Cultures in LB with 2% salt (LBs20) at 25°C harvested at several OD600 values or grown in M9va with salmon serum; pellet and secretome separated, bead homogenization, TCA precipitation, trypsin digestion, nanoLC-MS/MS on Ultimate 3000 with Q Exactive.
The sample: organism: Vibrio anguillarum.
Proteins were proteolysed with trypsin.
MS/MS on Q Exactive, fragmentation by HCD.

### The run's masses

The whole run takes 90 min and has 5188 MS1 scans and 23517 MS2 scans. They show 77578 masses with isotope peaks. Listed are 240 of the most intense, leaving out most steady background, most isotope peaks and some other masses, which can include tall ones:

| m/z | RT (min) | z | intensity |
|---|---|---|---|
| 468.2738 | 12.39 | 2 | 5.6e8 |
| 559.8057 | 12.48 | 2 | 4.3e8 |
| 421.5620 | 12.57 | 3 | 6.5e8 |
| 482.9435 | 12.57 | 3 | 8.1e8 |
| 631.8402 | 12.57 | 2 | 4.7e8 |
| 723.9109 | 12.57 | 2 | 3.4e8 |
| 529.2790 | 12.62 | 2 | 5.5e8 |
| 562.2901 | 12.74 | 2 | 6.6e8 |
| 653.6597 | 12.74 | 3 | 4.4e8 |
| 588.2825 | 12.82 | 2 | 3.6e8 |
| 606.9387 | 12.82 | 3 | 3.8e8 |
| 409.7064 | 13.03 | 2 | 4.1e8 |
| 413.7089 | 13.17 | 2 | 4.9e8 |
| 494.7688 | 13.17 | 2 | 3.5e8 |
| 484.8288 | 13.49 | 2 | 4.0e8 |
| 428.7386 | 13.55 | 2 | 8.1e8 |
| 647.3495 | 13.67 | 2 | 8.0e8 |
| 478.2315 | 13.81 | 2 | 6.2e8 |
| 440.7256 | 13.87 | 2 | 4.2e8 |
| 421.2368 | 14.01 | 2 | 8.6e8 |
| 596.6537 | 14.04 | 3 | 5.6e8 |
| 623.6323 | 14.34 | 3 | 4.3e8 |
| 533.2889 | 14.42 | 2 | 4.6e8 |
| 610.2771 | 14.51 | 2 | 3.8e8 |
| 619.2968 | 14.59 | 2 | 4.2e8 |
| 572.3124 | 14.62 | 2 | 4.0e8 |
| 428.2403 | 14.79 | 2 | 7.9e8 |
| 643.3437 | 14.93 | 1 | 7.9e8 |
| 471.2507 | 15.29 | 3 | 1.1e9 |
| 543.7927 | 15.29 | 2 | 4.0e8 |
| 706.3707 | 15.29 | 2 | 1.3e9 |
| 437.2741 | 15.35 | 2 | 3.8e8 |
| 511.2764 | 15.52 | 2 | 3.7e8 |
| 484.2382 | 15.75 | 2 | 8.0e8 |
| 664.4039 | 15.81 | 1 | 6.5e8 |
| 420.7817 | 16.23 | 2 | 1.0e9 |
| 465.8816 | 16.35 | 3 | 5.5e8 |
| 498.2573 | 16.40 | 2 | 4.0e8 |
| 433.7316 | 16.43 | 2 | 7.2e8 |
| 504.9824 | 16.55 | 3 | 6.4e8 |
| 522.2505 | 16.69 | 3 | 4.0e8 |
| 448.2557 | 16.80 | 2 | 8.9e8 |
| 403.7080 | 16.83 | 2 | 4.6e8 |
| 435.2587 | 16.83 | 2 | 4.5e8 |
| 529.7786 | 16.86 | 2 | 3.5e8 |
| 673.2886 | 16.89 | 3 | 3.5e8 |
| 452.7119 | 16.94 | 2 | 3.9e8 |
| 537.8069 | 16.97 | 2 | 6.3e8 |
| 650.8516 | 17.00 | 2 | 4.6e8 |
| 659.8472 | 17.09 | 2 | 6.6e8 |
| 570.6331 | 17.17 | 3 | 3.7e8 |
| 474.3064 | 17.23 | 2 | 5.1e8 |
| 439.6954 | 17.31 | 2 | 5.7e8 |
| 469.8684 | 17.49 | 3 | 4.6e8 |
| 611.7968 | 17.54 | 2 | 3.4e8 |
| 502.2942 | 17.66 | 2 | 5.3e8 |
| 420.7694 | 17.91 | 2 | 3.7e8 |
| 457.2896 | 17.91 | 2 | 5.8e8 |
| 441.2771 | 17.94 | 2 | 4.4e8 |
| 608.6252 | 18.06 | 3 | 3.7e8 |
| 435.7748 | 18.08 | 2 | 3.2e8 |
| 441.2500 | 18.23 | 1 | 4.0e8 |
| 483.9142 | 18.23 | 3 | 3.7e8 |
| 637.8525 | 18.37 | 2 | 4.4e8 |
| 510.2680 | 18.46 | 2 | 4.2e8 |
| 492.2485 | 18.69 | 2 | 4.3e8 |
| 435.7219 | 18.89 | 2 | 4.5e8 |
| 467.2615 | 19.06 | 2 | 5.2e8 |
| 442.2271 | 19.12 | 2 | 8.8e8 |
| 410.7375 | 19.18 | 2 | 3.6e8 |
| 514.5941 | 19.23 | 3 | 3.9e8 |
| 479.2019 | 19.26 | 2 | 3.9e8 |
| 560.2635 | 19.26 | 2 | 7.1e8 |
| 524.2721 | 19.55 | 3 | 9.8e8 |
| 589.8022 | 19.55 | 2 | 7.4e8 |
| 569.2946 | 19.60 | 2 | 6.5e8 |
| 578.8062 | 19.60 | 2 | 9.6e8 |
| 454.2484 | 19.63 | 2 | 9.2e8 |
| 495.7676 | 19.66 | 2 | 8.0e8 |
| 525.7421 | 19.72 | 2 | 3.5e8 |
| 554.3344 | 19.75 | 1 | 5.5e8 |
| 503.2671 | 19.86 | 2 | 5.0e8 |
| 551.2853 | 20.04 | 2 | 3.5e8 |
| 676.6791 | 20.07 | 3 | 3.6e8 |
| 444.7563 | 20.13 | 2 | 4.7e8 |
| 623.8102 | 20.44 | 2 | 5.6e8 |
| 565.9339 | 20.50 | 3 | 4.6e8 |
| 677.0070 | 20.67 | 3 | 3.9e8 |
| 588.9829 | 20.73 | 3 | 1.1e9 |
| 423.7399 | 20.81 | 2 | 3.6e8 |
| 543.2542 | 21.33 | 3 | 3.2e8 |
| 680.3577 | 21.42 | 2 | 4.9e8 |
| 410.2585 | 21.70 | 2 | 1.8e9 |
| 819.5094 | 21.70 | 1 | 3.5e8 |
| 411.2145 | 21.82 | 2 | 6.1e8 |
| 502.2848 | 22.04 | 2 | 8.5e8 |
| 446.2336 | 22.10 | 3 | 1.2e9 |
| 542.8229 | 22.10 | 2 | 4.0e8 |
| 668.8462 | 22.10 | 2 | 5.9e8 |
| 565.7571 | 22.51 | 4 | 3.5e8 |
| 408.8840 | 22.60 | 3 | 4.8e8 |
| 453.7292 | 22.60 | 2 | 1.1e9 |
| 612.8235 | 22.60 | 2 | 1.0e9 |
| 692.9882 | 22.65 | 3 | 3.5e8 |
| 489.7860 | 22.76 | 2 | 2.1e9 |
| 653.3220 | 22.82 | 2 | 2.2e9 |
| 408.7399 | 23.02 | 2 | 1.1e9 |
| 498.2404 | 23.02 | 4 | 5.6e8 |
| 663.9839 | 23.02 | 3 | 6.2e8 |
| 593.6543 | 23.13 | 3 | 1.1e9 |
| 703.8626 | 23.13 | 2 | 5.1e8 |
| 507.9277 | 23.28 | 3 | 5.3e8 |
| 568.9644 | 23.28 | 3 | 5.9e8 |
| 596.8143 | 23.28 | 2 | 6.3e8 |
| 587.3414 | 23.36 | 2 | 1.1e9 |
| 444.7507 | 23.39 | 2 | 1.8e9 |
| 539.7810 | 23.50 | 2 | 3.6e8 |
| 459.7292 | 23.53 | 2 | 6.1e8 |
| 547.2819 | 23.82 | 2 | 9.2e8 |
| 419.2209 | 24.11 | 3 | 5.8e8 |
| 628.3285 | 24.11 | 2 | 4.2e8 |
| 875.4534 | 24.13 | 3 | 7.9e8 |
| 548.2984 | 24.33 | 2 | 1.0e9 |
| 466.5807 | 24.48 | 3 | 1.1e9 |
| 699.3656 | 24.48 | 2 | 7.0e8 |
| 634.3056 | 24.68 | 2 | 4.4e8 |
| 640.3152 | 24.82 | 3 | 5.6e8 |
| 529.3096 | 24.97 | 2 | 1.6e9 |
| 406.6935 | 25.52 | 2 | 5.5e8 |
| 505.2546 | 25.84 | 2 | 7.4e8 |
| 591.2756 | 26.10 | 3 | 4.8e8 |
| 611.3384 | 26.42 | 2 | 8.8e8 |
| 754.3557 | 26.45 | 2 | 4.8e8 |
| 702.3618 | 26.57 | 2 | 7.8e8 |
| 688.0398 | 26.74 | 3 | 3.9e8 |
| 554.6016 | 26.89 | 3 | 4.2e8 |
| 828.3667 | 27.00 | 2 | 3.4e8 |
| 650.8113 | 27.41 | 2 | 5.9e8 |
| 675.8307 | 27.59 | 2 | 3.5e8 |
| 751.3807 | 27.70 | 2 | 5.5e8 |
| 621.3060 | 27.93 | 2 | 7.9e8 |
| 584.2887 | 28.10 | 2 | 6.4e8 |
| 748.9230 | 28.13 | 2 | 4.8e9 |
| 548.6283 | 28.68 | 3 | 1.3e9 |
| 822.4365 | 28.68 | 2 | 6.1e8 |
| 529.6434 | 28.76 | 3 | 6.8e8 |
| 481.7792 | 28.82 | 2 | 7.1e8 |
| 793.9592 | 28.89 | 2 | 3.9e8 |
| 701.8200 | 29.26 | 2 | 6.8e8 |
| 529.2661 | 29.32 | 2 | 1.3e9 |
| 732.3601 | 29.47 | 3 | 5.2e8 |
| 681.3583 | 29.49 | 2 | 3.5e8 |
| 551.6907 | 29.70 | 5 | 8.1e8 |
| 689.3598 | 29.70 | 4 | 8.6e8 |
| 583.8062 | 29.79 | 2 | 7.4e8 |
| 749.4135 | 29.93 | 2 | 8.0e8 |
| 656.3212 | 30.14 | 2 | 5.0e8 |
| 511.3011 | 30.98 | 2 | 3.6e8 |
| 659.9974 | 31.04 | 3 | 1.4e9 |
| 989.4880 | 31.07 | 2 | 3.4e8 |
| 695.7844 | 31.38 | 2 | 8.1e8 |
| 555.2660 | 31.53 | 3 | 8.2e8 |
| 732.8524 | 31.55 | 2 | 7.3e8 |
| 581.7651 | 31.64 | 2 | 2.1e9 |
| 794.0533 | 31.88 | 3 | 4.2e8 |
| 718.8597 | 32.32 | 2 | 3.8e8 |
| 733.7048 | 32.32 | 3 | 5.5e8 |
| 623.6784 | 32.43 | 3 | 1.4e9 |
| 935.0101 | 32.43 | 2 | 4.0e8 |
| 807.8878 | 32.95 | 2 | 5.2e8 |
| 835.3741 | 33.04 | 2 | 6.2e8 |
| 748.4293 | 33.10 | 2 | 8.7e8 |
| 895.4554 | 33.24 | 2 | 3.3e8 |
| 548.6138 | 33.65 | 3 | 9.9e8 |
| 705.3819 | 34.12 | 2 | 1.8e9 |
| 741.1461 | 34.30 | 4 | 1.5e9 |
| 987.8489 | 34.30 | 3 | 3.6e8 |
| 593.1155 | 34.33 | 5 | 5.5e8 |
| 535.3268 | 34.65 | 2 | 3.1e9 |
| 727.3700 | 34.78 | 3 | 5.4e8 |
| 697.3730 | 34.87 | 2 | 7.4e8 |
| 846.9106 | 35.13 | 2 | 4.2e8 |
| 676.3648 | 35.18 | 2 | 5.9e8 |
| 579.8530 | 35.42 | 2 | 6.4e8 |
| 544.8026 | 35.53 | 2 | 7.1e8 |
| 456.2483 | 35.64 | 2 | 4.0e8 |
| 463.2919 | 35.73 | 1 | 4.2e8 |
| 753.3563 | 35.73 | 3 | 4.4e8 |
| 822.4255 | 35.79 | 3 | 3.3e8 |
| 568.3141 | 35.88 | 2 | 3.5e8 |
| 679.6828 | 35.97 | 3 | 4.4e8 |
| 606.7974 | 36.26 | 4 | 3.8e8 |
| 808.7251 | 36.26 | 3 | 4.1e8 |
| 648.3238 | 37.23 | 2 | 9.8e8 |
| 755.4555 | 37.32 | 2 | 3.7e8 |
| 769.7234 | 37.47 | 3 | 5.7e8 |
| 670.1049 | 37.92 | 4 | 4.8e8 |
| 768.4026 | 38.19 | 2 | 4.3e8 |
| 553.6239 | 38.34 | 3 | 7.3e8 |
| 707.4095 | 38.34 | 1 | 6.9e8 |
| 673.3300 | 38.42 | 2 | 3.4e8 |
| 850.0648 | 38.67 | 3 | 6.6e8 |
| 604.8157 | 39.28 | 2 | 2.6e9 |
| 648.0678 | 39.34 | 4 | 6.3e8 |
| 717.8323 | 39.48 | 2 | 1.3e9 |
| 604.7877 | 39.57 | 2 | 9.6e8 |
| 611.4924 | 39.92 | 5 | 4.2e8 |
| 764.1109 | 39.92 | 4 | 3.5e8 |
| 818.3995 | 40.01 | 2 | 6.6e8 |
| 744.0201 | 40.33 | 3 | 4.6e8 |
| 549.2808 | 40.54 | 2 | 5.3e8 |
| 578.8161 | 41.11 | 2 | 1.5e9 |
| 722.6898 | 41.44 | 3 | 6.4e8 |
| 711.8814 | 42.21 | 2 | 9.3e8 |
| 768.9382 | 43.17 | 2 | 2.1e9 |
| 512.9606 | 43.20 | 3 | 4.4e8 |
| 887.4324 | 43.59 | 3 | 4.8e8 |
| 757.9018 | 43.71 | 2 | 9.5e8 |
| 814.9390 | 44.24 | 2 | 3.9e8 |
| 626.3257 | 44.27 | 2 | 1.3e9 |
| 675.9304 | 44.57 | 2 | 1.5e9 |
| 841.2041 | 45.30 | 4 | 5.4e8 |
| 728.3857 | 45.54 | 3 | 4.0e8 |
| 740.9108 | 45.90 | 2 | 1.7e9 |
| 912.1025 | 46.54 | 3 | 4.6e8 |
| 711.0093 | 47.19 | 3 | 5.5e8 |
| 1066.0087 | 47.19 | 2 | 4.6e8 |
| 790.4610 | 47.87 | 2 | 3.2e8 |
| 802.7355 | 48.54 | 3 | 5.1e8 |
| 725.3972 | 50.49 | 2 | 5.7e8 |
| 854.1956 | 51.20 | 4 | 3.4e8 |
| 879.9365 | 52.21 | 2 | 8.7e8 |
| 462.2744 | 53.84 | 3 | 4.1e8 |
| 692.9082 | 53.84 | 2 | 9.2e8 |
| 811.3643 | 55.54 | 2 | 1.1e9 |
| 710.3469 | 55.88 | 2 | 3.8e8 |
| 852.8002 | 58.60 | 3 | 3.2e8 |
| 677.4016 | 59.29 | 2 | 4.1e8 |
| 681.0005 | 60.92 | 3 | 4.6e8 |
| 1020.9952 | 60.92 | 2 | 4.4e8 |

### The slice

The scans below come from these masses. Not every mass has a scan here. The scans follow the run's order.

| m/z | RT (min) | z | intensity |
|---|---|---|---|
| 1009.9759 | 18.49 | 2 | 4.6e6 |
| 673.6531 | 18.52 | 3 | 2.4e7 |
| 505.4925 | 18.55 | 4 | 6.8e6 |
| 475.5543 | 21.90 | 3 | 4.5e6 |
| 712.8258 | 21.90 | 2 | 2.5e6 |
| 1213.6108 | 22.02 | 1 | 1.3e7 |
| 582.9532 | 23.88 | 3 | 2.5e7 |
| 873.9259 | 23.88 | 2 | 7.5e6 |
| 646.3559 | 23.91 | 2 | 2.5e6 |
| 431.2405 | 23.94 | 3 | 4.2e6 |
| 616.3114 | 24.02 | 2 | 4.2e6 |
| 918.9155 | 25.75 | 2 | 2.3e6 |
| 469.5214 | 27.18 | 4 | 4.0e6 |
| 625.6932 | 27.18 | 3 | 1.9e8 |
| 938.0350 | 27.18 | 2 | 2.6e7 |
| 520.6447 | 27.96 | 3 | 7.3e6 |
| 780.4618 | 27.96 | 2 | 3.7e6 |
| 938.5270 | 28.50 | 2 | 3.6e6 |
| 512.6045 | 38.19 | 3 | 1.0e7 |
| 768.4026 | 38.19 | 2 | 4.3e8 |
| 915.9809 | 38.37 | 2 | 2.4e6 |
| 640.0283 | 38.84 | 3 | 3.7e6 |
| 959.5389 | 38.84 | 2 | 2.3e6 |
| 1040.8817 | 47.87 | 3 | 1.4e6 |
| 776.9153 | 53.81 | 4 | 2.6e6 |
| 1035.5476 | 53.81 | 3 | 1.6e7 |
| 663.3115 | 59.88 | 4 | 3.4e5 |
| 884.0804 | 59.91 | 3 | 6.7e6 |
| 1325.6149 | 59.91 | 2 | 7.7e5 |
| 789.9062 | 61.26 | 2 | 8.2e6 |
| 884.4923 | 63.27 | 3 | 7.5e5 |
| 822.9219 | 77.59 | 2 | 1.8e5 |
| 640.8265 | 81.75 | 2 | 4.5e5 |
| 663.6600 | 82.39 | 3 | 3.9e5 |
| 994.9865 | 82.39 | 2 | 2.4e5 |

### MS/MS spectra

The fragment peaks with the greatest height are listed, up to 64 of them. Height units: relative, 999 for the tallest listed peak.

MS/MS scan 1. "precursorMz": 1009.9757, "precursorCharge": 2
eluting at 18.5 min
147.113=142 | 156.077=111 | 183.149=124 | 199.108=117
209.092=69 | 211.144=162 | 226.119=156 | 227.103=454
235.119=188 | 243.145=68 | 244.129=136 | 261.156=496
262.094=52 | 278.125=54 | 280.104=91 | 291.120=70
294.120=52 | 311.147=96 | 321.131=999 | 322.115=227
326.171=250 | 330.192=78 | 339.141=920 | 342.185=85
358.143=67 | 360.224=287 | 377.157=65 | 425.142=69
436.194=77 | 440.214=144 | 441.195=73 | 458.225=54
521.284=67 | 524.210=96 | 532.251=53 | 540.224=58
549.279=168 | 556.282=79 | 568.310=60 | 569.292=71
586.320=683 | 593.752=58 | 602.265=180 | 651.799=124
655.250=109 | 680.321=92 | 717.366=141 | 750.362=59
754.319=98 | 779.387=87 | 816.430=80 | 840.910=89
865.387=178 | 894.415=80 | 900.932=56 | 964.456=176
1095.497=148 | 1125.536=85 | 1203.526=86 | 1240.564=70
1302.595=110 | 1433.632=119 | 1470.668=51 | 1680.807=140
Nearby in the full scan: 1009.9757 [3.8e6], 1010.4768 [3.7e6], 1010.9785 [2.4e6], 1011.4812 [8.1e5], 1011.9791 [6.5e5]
Candidate: SNHPIMVDGHDVMPEVNK
ID confidence: 0.99
Could also be: none
Marked peaks: 147.11 y1 | 183.15 int PI-CO | 199.11 int PE-CO | 209.09 int PE-H2O | 211.14 int PI | 227.10 int PE | 235.12 int HP | 243.15 y2-H2O | 244.13 y2-NH3 | 261.16 y2 | 311.15 a3 | 321.13 b3-H2O | 322.12 b3-NH3 | 326.17 int PEV | 339.14 b3 | 342.19 int PIM | 358.14 int MPE | 360.22 y3 | 425.14 int DGHD | 436.19 b4 | 440.21 int PEVN | 521.28 a5 | 532.25 b5-NH3 | 549.28 b5 | 556.28 int PIMVD | 568.31 y5-H2O | 569.29 y5-NH3 | 586.32 y5 | 593.75 b11-NH3^2 | 602.27 b11^2 | 651.80 b12^2 | 680.32 b6 | 717.37 y6 | 779.39 b7 | 816.43 y7 | 840.91 y15^2 | 894.42 b8 | 900.93 y16-NH3^2 | 1125.54 y10 | 1203.53 b11 | 1240.56 y11 | 1302.60 b12 | 1433.63 b13 | 1470.67 y13 | 1680.81 y15

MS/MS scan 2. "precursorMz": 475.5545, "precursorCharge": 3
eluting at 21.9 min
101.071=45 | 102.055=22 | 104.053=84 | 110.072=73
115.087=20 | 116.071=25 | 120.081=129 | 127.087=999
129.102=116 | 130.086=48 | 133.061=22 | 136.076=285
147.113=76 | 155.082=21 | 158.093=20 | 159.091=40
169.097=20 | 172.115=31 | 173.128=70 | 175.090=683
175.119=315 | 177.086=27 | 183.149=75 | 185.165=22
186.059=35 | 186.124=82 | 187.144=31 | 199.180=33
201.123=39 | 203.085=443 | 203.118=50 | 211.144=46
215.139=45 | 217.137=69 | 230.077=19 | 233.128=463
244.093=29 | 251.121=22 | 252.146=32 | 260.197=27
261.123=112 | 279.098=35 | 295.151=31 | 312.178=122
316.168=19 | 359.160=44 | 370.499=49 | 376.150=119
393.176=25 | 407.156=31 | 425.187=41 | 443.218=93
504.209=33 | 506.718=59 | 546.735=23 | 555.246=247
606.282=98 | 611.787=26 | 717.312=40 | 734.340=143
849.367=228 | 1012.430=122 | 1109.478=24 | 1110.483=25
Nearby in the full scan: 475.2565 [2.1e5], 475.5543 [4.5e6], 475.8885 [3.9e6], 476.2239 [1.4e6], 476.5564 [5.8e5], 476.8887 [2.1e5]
Candidate: AMLPYDQYMHR
ID confidence: 0.99
Could also be: none
Marked peaks: 101.07 immonium Q | 104.05 immonium M | 110.07 immonium H | 136.08 immonium Y | 158.09 y1-NH3 | 175.09 a2 | 175.12 y1 | 183.15 int LP-CO | 203.09 b2 | 211.14 int LP | 233.13 int PY-CO | 244.09 int DQ | 261.12 int PY | 279.10 int YD | 295.15 y2-NH3 | 312.18 y2 | 316.17 b3 | 359.16 y5-NH3^2 | 370.50 y8^3 | 376.15 int PYD | 407.16 int YDQ | 425.19 y6^2 | 443.22 y3 | 504.21 int PYDQ | 506.72 y7^2 | 546.74 y8-NH3^2 | 555.25 y8^2 | 606.28 y4 | 611.79 y9^2 | 717.31 y5-NH3 | 734.34 y5 | 849.37 y6 | 1012.43 y7 | 1109.48 y8 | 1110.48 y8 M+1

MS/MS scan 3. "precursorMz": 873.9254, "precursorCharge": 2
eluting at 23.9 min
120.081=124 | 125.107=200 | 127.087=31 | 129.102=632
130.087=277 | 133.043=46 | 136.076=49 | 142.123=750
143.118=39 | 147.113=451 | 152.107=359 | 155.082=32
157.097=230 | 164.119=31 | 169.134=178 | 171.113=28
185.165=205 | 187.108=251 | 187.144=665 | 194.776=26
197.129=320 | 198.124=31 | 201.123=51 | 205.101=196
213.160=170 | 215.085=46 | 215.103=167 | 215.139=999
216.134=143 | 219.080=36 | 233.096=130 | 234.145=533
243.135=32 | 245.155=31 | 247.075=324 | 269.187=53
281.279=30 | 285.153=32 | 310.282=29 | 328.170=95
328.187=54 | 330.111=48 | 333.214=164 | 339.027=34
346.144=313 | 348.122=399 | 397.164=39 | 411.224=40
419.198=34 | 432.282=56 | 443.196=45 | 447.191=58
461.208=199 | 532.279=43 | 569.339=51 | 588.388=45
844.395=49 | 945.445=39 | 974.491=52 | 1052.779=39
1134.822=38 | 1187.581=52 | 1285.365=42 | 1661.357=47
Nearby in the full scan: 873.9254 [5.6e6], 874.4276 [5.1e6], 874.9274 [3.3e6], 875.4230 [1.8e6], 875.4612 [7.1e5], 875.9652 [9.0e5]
Candidate: LTMDVLETDC(+57.02)HVVSK
ID confidence: 0.99
Could also be: none
Marked peaks: 129.10 y1-H2O | 130.09 y1-NH3 | 133.04 immonium C(cam) | 147.11 y1 | 185.17 int VL-CO | 187.11 int VS | 187.14 a2 | 197.13 b2-H2O | 205.10 int TM-CO | 213.16 int VL | 215.09 int TM-H2O | 215.10 int DV | 215.14 b2 | 216.13 y2-H2O | 219.08 int MD-CO | 233.10 int TM | 234.15 y2 | 243.14 int LE | 247.08 int MD | 328.17 b3-H2O | 328.19 int DVL | 330.11 int TMD-H2O | 333.21 y3 | 346.14 int MDV | 348.12 int TMD | 397.16 int C(+57.02)HV | 432.28 y4 | 443.20 b4-H2O | 447.19 int TMDV | 461.21 b4 | 569.34 y5 | 844.40 y7 | 945.45 y8 | 1187.58 y10

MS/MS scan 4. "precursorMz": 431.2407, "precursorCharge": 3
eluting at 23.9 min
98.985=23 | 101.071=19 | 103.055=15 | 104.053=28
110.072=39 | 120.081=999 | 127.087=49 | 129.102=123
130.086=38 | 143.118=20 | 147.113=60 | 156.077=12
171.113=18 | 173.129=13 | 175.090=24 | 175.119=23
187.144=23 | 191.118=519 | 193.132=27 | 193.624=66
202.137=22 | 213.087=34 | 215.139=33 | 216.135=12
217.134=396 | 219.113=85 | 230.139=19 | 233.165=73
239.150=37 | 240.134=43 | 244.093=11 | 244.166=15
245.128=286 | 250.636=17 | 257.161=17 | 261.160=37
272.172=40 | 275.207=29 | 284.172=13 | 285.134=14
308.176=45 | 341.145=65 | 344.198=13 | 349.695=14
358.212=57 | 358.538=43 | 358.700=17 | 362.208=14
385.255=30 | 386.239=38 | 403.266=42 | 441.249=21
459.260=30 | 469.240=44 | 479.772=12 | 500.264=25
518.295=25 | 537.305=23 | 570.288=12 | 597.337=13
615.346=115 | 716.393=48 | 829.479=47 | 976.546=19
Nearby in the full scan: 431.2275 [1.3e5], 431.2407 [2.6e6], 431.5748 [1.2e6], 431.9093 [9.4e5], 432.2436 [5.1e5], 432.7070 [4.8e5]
Candidate: AFPFLTPDQKK
ID confidence: 0.99
Could also be: none
Marked peaks: 101.07 immonium Q | 120.08 immonium F | 129.10 y1-H2O | 130.09 y1-NH3 | 147.11 y1 | 187.14 int LT-CO | 191.12 a2 | 193.62 y3-NH3^2 | 202.14 y3^2 | 213.09 int PD | 215.14 int LT | 217.13 int FP-CO | 219.11 b2 | 233.17 int FL-CO | 244.09 int DQ | 245.13 int FP | 257.16 int QK | 261.16 int FL | 275.21 y2 | 308.18 y5^2 | 341.15 int PDQ | 344.20 int FLT-H2O | 349.70 y6-H2O^2 | 358.21 int PFL | 358.54 y9^3 | 358.70 y6^2 | 362.21 int FLT | 385.26 y3-H2O | 386.24 y3-NH3 | 403.27 y3 | 459.26 int PFLT | 469.24 int PDQK | 479.77 y8-H2O^2 | 518.30 y4 | 537.31 y9^2 | 597.34 y5-H2O | 615.35 y5 | 716.39 y6 | 829.48 y7 | 976.55 y8

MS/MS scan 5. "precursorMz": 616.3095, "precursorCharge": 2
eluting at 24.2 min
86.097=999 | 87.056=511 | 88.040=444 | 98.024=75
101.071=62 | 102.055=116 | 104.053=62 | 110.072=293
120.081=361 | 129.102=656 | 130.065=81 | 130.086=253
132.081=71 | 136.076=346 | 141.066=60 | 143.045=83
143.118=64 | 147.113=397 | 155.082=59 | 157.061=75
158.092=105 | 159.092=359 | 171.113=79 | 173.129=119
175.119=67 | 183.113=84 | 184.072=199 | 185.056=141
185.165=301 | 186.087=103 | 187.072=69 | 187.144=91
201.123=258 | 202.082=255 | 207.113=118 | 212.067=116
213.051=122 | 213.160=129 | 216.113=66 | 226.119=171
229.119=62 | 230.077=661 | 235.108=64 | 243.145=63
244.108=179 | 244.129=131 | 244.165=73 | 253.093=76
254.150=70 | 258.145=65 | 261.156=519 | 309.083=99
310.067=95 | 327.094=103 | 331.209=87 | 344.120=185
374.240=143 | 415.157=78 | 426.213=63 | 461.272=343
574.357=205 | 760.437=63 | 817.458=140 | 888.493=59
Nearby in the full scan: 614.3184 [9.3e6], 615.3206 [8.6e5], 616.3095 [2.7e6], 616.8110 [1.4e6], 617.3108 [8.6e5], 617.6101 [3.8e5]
Candidate: NDNAGWLSINK
ID confidence: 0.99
Could also be: none
Marked peaks: 86.10 immonium L/I | 87.06 a1 | 88.04 immonium D | 129.10 y1-H2O | 130.09 y1-NH3 | 147.11 y1 | 158.09 int NA-CO | 159.09 immonium W | 173.13 int LS-CO | 183.11 int LS-H2O | 186.09 int NA | 201.12 int LS | 202.08 a2 | 212.07 b2-H2O | 213.05 b2-NH3 | 216.11 int GW-CO | 230.08 b2 | 243.15 y2-H2O | 244.11 int GW | 244.13 y2-NH3 | 261.16 y2 | 327.09 b3-NH3 | 344.12 b3 | 374.24 y3 | 415.16 b4 | 461.27 y4 | 574.36 y5 | 760.44 y6 | 817.46 y7 | 888.49 y8

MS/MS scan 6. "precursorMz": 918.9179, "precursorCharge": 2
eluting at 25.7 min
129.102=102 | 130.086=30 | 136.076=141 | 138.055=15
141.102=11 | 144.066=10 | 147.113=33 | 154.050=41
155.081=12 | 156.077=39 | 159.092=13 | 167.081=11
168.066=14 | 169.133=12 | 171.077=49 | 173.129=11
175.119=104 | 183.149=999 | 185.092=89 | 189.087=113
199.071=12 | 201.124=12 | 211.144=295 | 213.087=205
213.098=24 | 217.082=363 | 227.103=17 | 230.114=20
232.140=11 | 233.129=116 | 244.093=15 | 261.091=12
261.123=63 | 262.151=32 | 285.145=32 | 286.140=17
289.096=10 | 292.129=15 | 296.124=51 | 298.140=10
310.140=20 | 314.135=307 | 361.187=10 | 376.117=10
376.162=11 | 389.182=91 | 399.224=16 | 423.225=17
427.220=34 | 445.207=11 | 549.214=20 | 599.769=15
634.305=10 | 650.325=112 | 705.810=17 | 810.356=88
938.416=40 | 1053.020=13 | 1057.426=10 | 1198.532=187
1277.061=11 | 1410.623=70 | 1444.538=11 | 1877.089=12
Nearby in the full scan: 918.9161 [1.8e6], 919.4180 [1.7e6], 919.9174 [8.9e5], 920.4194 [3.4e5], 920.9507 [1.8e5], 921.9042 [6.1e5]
Candidate: SEPIPDPYQC(+57.02)PSGFSR
ID confidence: 0.99
Could also be: none
Marked peaks: 136.08 immonium Y | 175.12 y1 | 189.09 a2 | 199.07 b2-H2O | 217.08 b2 | 262.15 y2 | 286.14 a3 | 292.13 int SGF | 296.12 b3-H2O | 310.14 int PDP | 314.14 b3 | 389.18 int PYQ | 399.22 a4 | 423.23 int PIPD | 427.22 b4 | 549.21 int PYQC(+57.02) | 599.77 y10^2 | 650.33 y6 | 705.81 y12^2 | 810.36 y7 | 938.42 y8 | 1198.53 y10 | 1410.62 y12

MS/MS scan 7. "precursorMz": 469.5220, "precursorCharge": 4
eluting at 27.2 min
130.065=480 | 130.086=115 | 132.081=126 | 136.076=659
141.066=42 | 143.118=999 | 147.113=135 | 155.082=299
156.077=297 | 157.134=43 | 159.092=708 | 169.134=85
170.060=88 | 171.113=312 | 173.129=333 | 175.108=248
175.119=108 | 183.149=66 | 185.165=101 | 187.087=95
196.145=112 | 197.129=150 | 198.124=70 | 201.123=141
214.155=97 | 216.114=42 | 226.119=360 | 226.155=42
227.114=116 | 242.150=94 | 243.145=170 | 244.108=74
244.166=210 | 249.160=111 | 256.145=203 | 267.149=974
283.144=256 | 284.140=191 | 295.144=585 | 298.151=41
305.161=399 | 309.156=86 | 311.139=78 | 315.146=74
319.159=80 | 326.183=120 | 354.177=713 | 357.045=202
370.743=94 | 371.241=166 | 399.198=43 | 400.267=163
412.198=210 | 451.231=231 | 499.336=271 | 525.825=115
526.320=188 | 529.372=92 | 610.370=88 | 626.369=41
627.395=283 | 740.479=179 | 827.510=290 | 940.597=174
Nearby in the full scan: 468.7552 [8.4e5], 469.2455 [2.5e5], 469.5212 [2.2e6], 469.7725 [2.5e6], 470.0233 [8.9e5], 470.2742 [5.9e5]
Candidate: AVPGAQPWQLSLQVRPK
ID confidence: 0.99
Could also be: none
Marked peaks: 130.09 y1-NH3 | 143.12 a2 | 147.11 y1 | 159.09 immonium W | 171.11 b2 | 226.12 int PGA | 226.16 y2-H2O | 244.17 y2 | 354.18 int PGAQ | 370.74 y6^2 | 400.27 y3 | 412.20 int QPW | 451.23 int PGAQP | 499.34 y4 | 525.83 y9-H2O^2 | 526.32 y9-NH3^2 | 610.37 y5-NH3 | 627.40 y5 | 740.48 y6 | 827.51 y7 | 940.60 y8

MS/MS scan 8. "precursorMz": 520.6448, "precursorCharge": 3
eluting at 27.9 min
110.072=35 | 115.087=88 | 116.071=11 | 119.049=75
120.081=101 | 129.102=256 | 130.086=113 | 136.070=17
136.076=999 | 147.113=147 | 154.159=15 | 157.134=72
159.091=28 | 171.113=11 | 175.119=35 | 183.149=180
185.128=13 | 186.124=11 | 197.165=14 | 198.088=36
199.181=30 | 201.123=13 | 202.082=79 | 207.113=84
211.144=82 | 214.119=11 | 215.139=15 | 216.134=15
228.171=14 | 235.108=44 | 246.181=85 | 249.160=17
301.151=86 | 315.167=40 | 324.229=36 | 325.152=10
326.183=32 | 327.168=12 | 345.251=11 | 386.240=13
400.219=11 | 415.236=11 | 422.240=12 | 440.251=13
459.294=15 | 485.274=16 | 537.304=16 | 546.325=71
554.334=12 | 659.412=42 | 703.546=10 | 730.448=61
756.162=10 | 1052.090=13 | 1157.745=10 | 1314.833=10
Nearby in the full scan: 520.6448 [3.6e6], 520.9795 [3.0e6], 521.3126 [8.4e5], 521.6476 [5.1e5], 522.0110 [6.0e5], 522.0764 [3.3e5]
Candidate: QSKPILYALSNVVK
ID confidence: 0.99
Could also be: none
Marked peaks: 129.10 y1-H2O | 130.09 y1-NH3 | 136.08 immonium Y | 147.11 y1 | 157.13 int AL-CO | 183.15 int PI-CO | 185.13 int AL | 186.12 int NV-CO | 198.09 b2-H2O | 201.12 int LS | 202.08 int SN | 207.11 int YA-CO | 211.14 int PI | 214.12 int NV | 216.13 int SK | 228.17 y2-H2O | 235.11 int YA | 246.18 y2 | 301.15 int SNV | 315.17 int LSN | 324.23 int PIL | 326.18 b3-H2O | 327.17 b3-NH3 | 345.25 y3 | 400.22 int SNVV | 459.29 y4 | 537.30 b5-NH3 | 546.33 y5 | 554.33 b5 | 659.41 y6 | 730.45 y7

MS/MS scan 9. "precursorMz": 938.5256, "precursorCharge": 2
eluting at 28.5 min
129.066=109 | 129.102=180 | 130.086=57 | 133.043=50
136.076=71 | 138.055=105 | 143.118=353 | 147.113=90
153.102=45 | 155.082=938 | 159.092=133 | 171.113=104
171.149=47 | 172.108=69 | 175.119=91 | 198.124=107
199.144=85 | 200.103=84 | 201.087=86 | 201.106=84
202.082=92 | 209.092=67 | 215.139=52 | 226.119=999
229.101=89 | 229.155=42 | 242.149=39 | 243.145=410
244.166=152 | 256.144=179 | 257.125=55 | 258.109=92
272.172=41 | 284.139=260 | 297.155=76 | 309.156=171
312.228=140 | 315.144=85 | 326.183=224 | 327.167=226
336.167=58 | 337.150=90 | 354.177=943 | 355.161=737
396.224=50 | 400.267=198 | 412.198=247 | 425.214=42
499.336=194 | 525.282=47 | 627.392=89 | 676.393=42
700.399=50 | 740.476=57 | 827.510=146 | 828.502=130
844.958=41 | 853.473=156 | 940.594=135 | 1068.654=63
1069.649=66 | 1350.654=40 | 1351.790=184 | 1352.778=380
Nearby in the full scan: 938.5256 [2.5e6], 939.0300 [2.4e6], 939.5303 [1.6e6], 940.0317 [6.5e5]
Relative to scan 7, the neutral mass is about 0.98 Da heavier. Shared peaks include that scan's y1, y2, y3, y4, y5, y6, y7 and y8.
Candidate: AVPGAQ(+0.98)PWQLSLQVRPK
ID confidence: 0.80
Could also be: AVPGAQPWQ(+0.98)LSLQVRPK (confidence 0.15)
The fragments leave the site open.
Marked peaks (top candidate): 129.10 y1-H2O | 130.09 y1-NH3 | 143.12 a2 | 147.11 y1 | 153.10 b2-H2O | 159.09 immonium W | 171.11 b2 | 226.12 int PGA | 244.17 y2 | 258.11 int GAQ(+0.98) | 355.16 int PGAQ(+0.98) | 396.22 b5 | 400.27 y3 | 412.20 int PWQ | 499.34 y4 | 525.28 int PWQL | 627.39 y5 | 676.39 y11^2 | 740.48 y6 | 827.51 y7 | 844.96 y15-NH3^2 | 853.47 y15^2 | 940.59 y8 | 1068.65 y9 | 1069.65 y9 M+1 | 1351.79 y11

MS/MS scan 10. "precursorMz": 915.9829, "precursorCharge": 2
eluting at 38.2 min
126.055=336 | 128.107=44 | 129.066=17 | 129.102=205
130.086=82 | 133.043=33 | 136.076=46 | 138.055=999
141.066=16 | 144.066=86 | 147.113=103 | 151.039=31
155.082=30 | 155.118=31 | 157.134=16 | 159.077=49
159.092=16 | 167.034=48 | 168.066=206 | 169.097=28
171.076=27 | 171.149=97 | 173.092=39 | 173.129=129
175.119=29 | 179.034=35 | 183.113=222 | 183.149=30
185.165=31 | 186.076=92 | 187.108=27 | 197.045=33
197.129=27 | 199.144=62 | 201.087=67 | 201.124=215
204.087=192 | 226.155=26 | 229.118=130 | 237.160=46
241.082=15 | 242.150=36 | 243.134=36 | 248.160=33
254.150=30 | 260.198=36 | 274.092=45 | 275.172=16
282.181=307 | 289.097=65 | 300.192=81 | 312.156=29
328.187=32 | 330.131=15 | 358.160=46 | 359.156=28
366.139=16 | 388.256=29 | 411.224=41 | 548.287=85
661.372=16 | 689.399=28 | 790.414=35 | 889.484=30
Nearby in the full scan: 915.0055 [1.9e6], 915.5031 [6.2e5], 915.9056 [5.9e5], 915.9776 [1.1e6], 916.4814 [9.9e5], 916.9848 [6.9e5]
Candidate: VTVVEEADVVEIC(+57.02)GALK
ID confidence: 0.99
Could also be: none
Marked peaks: 129.10 y1-H2O | 130.09 y1-NH3 | 133.04 immonium C(cam) | 147.11 y1 | 173.13 a2 | 183.11 b2-H2O | 201.12 b2 | 242.15 int GAL | 260.20 y2 | 282.18 b3-H2O | 289.10 int C(+57.02)GA | 300.19 b3 | 328.19 int VVE | 330.13 int EEA | 358.16 int VEE | 388.26 y4 | 548.29 y5 | 661.37 y6 | 790.41 y7 | 889.48 y8

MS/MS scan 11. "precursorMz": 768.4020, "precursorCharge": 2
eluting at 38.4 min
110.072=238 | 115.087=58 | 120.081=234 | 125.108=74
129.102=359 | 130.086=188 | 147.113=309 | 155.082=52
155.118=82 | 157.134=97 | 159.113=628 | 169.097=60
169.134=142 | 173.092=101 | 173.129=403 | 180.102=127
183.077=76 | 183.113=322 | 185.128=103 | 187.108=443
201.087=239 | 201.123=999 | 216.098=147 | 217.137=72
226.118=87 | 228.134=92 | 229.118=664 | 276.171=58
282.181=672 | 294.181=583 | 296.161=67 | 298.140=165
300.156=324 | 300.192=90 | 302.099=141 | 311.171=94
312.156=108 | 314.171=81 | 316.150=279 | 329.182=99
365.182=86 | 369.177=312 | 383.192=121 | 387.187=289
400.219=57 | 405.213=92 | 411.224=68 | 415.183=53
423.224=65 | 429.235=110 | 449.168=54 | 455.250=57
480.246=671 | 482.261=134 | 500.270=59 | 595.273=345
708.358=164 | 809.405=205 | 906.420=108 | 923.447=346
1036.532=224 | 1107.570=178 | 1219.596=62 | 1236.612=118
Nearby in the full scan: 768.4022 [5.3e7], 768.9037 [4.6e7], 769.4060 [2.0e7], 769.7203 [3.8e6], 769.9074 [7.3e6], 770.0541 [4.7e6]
Candidate: LSVEALNTLDGEFK
ID confidence: 0.99
Could also be: none
Marked peaks: 120.08 immonium F | 129.10 y1-H2O | 130.09 y1-NH3 | 147.11 y1 | 157.13 int AL-CO | 159.11 int SV-CO | 169.10 int SV-H2O | 173.09 int EA-CO | 173.13 a2 | 183.08 int EA-H2O | 183.11 b2-H2O | 185.13 int AL | 187.11 int SV | 201.09 int EA | 201.12 b2 | 216.10 int NT | 228.13 int LN | 229.12 int VE | 276.17 y2-H2O | 282.18 b3-H2O | 294.18 y2 | 296.16 int EAL-H2O | 298.14 int SVE-H2O | 300.16 int VEA | 300.19 b3 | 302.10 int DGE | 311.17 int LNT-H2O | 314.17 int EAL | 316.15 int SVE | 329.18 int LNT | 387.19 int SVEA | 400.22 int ALNT | 405.21 y3-H2O | 411.22 b4-H2O | 415.18 int LDGE | 423.22 y3 | 429.24 b4 | 449.17 int DGEF | 480.25 y4 | 482.26 b5-H2O | 500.27 b5 | 595.27 y5 | 708.36 y6 | 809.41 y7 | 906.42 y8-NH3 | 923.45 y8 | 1036.53 y9 | 1107.57 y10 | 1219.60 y11-NH3 | 1236.61 y11

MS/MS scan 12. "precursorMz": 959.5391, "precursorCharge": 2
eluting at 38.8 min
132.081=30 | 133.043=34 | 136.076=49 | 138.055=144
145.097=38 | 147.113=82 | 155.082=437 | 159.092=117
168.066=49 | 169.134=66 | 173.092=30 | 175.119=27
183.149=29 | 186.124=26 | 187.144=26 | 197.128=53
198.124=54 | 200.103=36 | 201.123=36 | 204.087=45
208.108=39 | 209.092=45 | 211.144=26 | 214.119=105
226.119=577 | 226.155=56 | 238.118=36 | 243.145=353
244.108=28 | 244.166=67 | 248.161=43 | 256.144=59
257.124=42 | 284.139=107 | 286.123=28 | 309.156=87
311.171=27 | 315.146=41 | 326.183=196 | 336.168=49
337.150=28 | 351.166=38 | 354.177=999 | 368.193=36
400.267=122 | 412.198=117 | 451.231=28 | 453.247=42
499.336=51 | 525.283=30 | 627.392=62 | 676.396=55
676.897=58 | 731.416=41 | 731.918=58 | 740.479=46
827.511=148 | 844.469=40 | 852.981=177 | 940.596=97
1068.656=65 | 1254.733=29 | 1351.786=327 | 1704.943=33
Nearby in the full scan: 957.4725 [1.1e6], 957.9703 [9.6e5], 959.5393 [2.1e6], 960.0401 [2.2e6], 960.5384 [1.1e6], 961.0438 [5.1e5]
Against scan 7, this peptide measures about 43.00 Da heavier. Recurring here: that scan's y1, y2, y3, y4, y5, y6, y7 and y8. Moved by the same mass: that scan's b2 to 214.12.
Candidate: (+43.01)-AVPGAQPWQLSLQVRPK
ID confidence: 0.85
Could also be: none
Marked peaks: 147.11 y1 | 159.09 immonium W | 186.12 a2 | 214.12 b2 | 226.12 int PGA | 226.16 y2-H2O | 244.17 y2 | 257.12 int GAQ | 311.17 b3 | 354.18 int PGAQ | 368.19 b4 | 400.27 y3 | 412.20 int QPW | 451.23 int PGAQP | 499.34 y4 | 525.28 int PWQL | 627.39 y5 | 676.40 y11^2 | 676.90 y11^2 M+1 | 731.42 y12-H2O^2 | 731.92 y12-NH3^2 | 740.48 y6 | 827.51 y7 | 844.47 y15-NH3^2 | 852.98 y15^2 | 940.60 y8 | 1068.66 y9 | 1254.73 y10 | 1351.79 y11 | 1704.94 y15

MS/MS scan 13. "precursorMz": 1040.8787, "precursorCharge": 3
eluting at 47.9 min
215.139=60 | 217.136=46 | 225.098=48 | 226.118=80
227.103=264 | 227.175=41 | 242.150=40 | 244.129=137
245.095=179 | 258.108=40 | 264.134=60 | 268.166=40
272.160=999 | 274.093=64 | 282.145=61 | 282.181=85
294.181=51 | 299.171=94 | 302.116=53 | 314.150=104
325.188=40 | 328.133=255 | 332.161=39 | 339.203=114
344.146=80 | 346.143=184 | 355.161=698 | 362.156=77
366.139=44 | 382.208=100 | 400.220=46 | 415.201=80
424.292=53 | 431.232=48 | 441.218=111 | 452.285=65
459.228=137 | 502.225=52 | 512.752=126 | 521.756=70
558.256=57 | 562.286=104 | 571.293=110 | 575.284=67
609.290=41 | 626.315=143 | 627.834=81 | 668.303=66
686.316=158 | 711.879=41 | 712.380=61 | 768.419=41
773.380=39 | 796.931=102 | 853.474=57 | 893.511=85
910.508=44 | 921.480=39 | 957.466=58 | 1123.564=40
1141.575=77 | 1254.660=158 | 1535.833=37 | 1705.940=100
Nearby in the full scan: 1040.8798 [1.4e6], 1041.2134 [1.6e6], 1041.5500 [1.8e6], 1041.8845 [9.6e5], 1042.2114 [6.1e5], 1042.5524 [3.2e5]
Candidate: SHHPPQGTVTVLPALGLPM(+15.99)TLPSFPEQPVG
ID confidence: 0.90
Could also be: none
Marked peaks: 225.10 b2 | 242.15 int ALG | 268.17 int GLP | 272.16 y3 | 282.18 int LPA | 314.15 int PSF-H2O | 325.19 int QPV | 328.13 int PM(+15.99)T-H2O | 332.16 int PSF | 339.20 int PALG | 344.15 b3-H2O | 346.14 int PM(+15.99)T | 355.16 int PEQ | 362.16 b3 | 382.21 y4-H2O | 400.22 y4 | 415.20 int GLPM(+15.99) | 452.29 int PALGL | 459.23 int LPM(+15.99)T | 512.75 b10-H2O^2 | 521.76 b10^2 | 558.26 int PSFPE | 562.29 b11-H2O^2 | 571.29 b11^2 | 609.29 y6-NH3 | 626.32 y6 | 627.83 b12^2 | 686.32 int PSFPEQ | 711.88 b14^2 | 712.38 b14^2 M+1 | 768.42 b15^2 | 773.38 y7 | 796.93 b16^2 | 853.47 b17^2 | 957.47 y9 | 1123.56 b11-H2O | 1141.58 b11 | 1254.66 b12 | 1535.83 b15 | 1705.94 b17

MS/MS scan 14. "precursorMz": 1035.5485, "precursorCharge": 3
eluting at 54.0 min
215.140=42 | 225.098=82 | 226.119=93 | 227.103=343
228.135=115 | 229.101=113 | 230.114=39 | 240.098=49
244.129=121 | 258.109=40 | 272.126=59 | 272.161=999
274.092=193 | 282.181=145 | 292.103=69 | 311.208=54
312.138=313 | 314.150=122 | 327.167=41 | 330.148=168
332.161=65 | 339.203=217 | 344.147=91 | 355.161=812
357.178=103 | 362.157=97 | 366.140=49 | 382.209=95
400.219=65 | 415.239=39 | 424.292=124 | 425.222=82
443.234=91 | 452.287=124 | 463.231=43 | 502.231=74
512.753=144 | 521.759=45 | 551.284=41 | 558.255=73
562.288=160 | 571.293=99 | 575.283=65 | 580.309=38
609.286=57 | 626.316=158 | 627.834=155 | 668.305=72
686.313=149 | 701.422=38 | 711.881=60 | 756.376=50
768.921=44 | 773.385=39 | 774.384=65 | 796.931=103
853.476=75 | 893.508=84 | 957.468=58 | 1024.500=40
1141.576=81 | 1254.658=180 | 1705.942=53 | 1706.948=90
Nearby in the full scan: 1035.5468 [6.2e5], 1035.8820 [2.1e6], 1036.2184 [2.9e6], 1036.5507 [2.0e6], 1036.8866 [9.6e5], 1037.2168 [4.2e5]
Relative to scan 13, the neutral mass is about 15.99 Da lighter. Shared peaks include that scan's b16^2, b17, b17^2, y3, y4, y6, y7 and y9.
Candidate: SHHPPQGTVTVLPALGLPMTLPSFPEQPVG
ID confidence: 0.90
Could also be: none
Marked peaks: 225.10 b2 | 272.16 y3 | 282.18 int LPA | 312.14 int PMT-H2O | 314.15 int PSF-H2O | 330.15 int PMT | 332.16 int PSF | 339.20 int PALG | 344.15 b3-H2O | 355.16 int PEQ | 362.16 b3 | 382.21 y4-H2O | 400.22 y4 | 443.23 int LPMT | 452.29 int PALGL | 502.23 int FPEQ | 512.75 b10-H2O^2 | 521.76 b10^2 | 551.28 int PEQPV | 558.26 int PSFPE | 562.29 b11-H2O^2 | 571.29 b11^2 | 580.31 int PPQGTV | 609.29 y6-NH3 | 626.32 y6 | 627.83 b12^2 | 686.31 int PSFPEQ | 711.88 b14^2 | 773.39 y7 | 796.93 b16^2 | 853.48 b17^2 | 957.47 y9 | 1024.50 b10-H2O | 1141.58 b11 | 1254.66 b12 | 1705.94 b17 | 1706.95 b17 M+1

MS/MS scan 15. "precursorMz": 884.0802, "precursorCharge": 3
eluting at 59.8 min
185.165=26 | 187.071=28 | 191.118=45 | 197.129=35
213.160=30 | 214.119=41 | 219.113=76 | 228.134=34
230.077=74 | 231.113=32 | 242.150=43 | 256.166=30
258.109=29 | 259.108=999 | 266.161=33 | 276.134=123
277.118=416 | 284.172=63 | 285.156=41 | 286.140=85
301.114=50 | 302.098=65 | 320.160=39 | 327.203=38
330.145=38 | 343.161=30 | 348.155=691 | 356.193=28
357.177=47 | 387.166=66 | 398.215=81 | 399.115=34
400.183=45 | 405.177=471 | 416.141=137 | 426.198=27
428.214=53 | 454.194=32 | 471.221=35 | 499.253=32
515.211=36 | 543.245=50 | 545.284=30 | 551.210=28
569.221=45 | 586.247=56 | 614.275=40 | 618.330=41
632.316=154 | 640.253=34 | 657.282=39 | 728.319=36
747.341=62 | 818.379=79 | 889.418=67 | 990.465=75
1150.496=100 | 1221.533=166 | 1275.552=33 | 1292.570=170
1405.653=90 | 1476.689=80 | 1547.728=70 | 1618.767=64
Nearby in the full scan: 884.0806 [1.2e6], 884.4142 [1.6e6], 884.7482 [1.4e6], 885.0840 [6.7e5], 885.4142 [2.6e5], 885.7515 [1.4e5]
Candidate: (+42.01)-SFAGLNDADVAAALAAC(+57.02)TAADSFNHK
ID confidence: 0.99
Could also be: none
Marked peaks: 187.07 int DA | 191.12 int FA-CO | 214.12 int AAA | 219.11 int FA | 228.13 int LN | 230.08 int ND | 242.15 int AGL | 256.17 int AAL | 258.11 int AAD | 259.11 b2-H2O | 266.16 y2-H2O | 276.13 int FAG | 277.12 b2 | 284.17 y2 | 285.16 int GLN | 286.14 int ADV | 301.11 int NDA | 302.10 int DAD | 320.16 a3 | 327.20 int AAAL | 330.15 b3-H2O | 343.16 int LND | 348.16 b3 | 356.19 int AGLN | 357.18 int ADVA | 387.17 b4-H2O | 398.22 y3 | 400.18 int GLND | 405.18 b4 | 416.14 int NDAD | 545.28 y4 | 889.42 y8 | 990.47 y9 | 1150.50 y10 | 1221.53 y11 | 1275.55 y12-NH3 | 1292.57 y12 | 1405.65 y13 | 1476.69 y14 | 1547.73 y15 | 1618.77 y16

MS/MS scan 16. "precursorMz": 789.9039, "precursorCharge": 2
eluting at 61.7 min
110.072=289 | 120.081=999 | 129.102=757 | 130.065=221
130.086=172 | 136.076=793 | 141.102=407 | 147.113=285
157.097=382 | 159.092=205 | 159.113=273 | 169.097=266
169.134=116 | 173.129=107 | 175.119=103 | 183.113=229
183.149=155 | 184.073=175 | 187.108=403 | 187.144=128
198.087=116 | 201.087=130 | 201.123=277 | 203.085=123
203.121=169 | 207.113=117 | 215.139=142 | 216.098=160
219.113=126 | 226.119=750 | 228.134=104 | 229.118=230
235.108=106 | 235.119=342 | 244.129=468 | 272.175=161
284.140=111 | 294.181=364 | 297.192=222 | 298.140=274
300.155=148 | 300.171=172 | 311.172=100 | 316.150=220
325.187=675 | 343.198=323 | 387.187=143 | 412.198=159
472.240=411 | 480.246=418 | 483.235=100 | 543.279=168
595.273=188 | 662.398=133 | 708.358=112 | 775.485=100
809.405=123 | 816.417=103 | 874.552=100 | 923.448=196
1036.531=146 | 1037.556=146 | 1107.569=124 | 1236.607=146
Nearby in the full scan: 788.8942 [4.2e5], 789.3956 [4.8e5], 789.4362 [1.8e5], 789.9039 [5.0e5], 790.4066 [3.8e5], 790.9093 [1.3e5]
Compared with scan 11, the neutral mass is about 43.00 Da heavier. The peaks in common include scan 11's y4, y5, y6, y7, y8, y9, y10 and y11. Shifted by that mass: scan 11's b2 to 244.13, b3 to 343.20, b4 to 472.24, b5 to 543.28.
Candidate: (+43.01)-LSVEALNTLDGEFK
ID confidence: 0.90
Could also be: none
Marked peaks: 120.08 immonium F | 129.10 a1 | 130.09 y1-NH3 | 147.11 y1 | 157.10 b1 | 159.11 int SV-CO | 169.10 int SV-H2O | 187.11 int SV | 187.14 int TL-CO | 198.09 int NT-H2O | 201.09 int EA | 201.12 int VE-CO | 215.14 int TL | 216.10 int NT | 226.12 b2-H2O | 228.13 int LN | 229.12 int VE | 244.13 b2 | 294.18 y2 | 298.14 int SVE-H2O | 300.16 int VEA | 316.15 int SVE | 325.19 b3-H2O | 343.20 b3 | 387.19 int SVEA | 472.24 b4 | 480.25 y4 | 543.28 b5 | 595.27 y5 | 708.36 y6 | 809.41 y7 | 923.45 y8 | 1036.53 y9 | 1107.57 y10 | 1236.61 y11

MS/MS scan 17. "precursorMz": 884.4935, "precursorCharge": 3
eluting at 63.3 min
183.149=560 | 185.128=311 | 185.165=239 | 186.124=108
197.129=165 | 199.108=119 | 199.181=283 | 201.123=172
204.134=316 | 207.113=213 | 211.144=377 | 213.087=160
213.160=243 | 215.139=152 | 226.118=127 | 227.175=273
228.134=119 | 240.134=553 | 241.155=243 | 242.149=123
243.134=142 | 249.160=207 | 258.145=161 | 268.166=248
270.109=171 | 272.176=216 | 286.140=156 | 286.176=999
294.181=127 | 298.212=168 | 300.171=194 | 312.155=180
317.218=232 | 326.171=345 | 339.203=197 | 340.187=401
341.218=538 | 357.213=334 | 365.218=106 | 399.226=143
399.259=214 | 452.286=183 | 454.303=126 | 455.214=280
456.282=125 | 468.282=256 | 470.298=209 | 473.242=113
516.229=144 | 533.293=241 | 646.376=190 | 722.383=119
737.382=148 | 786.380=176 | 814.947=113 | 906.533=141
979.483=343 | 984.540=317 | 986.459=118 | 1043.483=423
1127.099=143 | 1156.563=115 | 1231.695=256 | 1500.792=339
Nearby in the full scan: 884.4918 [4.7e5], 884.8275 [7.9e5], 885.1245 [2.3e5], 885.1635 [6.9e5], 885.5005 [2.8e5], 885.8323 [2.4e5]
Candidate: TAILAVDPIEKPGDPIDFIISEIGK
ID confidence: 0.98
Could also be: none
Marked peaks: 186.12 y2-H2O | 204.13 y2 | 258.15 y5-H2O^2 | 268.17 b3-H2O | 270.11 int PGD | 286.14 int AVD | 286.18 b3 | 298.21 int AIL | 312.16 int VDP | 317.22 y3 | 326.17 int DPI | 340.19 int PIE | 399.23 int LAVD | 399.26 b4 | 452.29 b5-H2O | 455.21 int DPIE | 468.28 int PIEK | 470.30 b5 | 473.24 int PIDF | 533.29 y5 | 646.38 y6 | 814.95 y15^2 | 906.53 y8 | 984.54 y18^2 | 1127.10 y21^2 | 1231.70 y11 | 1500.79 y14

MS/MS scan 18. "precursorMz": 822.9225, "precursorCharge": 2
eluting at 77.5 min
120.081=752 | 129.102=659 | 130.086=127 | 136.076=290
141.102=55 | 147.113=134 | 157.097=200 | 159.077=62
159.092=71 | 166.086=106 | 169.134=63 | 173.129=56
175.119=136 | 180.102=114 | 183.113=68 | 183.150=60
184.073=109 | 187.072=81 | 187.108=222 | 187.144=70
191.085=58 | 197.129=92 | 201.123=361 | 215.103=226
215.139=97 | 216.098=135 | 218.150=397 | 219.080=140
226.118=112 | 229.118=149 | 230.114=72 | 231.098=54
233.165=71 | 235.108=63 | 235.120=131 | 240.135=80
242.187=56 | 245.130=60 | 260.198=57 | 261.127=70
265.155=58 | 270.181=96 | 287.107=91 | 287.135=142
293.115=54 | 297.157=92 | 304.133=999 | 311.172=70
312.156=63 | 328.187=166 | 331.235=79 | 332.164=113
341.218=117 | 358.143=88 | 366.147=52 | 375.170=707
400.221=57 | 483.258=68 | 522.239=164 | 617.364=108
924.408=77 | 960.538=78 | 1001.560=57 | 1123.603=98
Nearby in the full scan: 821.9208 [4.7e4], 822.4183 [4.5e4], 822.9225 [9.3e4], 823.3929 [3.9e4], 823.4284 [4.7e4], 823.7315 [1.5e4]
Candidate: not identified

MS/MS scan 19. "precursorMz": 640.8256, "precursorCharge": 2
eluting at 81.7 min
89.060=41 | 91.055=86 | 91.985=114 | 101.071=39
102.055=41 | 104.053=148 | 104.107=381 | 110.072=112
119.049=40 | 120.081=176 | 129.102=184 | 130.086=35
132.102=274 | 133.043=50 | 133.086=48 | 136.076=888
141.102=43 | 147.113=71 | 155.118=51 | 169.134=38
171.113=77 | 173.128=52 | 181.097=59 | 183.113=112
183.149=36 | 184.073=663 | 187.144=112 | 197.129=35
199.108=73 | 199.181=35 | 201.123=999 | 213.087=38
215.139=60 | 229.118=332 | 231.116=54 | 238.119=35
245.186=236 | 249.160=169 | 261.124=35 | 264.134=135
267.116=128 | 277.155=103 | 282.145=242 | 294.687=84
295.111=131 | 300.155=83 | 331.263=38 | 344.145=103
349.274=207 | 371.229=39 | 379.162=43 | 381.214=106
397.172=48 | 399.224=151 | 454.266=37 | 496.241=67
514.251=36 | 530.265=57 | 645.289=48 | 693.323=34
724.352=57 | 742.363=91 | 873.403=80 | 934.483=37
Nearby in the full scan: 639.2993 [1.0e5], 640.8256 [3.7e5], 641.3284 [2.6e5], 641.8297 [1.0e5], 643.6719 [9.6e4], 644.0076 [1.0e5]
Candidate: DLDPTTVMYLL
ID confidence: 0.99
Could also be: none
Marked peaks: 104.05 immonium M | 132.10 y1 | 136.08 immonium Y | 201.12 a2 | 229.12 b2 | 245.19 y2 | 282.15 int PTT-H2O | 300.16 int PTT | 344.15 b3 | 399.22 int PTTV | 530.27 int PTTVM | 724.35 b7-H2O | 742.36 b7 | 873.40 b8

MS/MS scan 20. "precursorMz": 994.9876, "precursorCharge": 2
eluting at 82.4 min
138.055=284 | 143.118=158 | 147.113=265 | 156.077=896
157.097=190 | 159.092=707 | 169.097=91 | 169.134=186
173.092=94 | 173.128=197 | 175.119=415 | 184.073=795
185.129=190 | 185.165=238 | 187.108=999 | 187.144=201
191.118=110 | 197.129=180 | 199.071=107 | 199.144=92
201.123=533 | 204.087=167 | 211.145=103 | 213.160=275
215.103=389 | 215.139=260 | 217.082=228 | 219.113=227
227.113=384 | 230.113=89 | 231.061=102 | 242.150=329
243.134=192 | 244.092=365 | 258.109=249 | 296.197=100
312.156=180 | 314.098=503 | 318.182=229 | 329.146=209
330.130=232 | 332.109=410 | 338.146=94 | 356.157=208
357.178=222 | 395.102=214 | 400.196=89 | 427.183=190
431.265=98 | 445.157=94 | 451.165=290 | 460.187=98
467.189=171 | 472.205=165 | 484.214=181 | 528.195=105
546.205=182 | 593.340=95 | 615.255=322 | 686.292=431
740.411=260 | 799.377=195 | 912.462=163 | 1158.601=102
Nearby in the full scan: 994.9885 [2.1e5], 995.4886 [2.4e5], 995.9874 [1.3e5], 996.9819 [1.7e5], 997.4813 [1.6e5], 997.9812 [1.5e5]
Candidate: DVDDTLTAFVLIAMQEAH
ID confidence: 0.99
Could also be: none
Marked peaks: 156.08 y1 | 187.11 a2 | 215.10 b2 | 227.11 y2 | 314.10 int DDT-H2O | 318.18 int AFV | 329.15 int QEA | 330.13 b3 | 332.11 int DDT | 338.15 y3-H2O | 356.16 y3 | 431.27 int AFVL | 445.16 b4 | 460.19 int AMQE | 467.19 y4-NH3 | 484.21 y4 | 528.20 b5-H2O | 546.21 b5 | 615.26 y5 | 686.29 y6 | 799.38 y7 | 912.46 y8 | 1158.60 y10

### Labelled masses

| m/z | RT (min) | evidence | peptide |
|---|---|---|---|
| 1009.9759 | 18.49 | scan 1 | SNHPIMVDGHDVMPEVNK |
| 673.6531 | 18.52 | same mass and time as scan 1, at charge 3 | SNHPIMVDGHDVMPEVNK |
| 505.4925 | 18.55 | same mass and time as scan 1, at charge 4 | SNHPIMVDGHDVMPEVNK |
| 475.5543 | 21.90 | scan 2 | AMLPYDQYMHR |
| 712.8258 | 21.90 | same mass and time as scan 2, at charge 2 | AMLPYDQYMHR |
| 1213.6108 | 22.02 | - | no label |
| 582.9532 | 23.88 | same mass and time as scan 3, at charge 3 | LTMDVLETDC(+57.02)HVVSK |
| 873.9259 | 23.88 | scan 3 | LTMDVLETDC(+57.02)HVVSK |
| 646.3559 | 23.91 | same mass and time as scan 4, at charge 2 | AFPFLTPDQKK |
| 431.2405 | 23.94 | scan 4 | AFPFLTPDQKK |
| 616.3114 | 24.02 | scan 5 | NDNAGWLSINK |
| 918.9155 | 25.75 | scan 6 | SEPIPDPYQC(+57.02)PSGFSR |
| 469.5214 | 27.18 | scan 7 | AVPGAQPWQLSLQVRPK |
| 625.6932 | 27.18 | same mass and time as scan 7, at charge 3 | AVPGAQPWQLSLQVRPK |
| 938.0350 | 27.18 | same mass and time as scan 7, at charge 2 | AVPGAQPWQLSLQVRPK |
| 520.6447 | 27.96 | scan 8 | QSKPILYALSNVVK |
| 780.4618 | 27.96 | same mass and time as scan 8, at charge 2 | QSKPILYALSNVVK |
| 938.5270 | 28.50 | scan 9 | AVPGAQ(+0.98)PWQLSLQVRPK (site uncertain) |
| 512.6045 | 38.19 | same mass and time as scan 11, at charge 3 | LSVEALNTLDGEFK |
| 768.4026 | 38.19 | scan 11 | LSVEALNTLDGEFK |
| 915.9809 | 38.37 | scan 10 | VTVVEEADVVEIC(+57.02)GALK |
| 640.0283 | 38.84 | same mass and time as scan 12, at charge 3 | (+43.01)-AVPGAQPWQLSLQVRPK |
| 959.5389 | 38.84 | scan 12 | (+43.01)-AVPGAQPWQLSLQVRPK |
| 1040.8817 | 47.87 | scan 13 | SHHPPQGTVTVLPALGLPM(+15.99)TLPSFPEQPVG |
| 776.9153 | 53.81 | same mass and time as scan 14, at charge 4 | SHHPPQGTVTVLPALGLPMTLPSFPEQPVG |
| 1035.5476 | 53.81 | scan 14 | SHHPPQGTVTVLPALGLPMTLPSFPEQPVG |
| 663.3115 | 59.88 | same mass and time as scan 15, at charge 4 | (+42.01)-SFAGLNDADVAAALAAC(+57.02)TAADSFNHK |
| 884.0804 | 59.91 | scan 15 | (+42.01)-SFAGLNDADVAAALAAC(+57.02)TAADSFNHK |
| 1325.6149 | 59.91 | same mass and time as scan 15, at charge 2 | (+42.01)-SFAGLNDADVAAALAAC(+57.02)TAADSFNHK |
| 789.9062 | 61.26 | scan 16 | (+43.01)-LSVEALNTLDGEFK |
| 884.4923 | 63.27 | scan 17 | TAILAVDPIEKPGDPIDFIISEIGK |
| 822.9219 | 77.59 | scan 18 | no label |
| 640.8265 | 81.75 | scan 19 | DLDPTTVMYLL |
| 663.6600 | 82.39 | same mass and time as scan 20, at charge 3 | DVDDTLTAFVLIAMQEAH |
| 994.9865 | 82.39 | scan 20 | DVDDTLTAFVLIAMQEAH |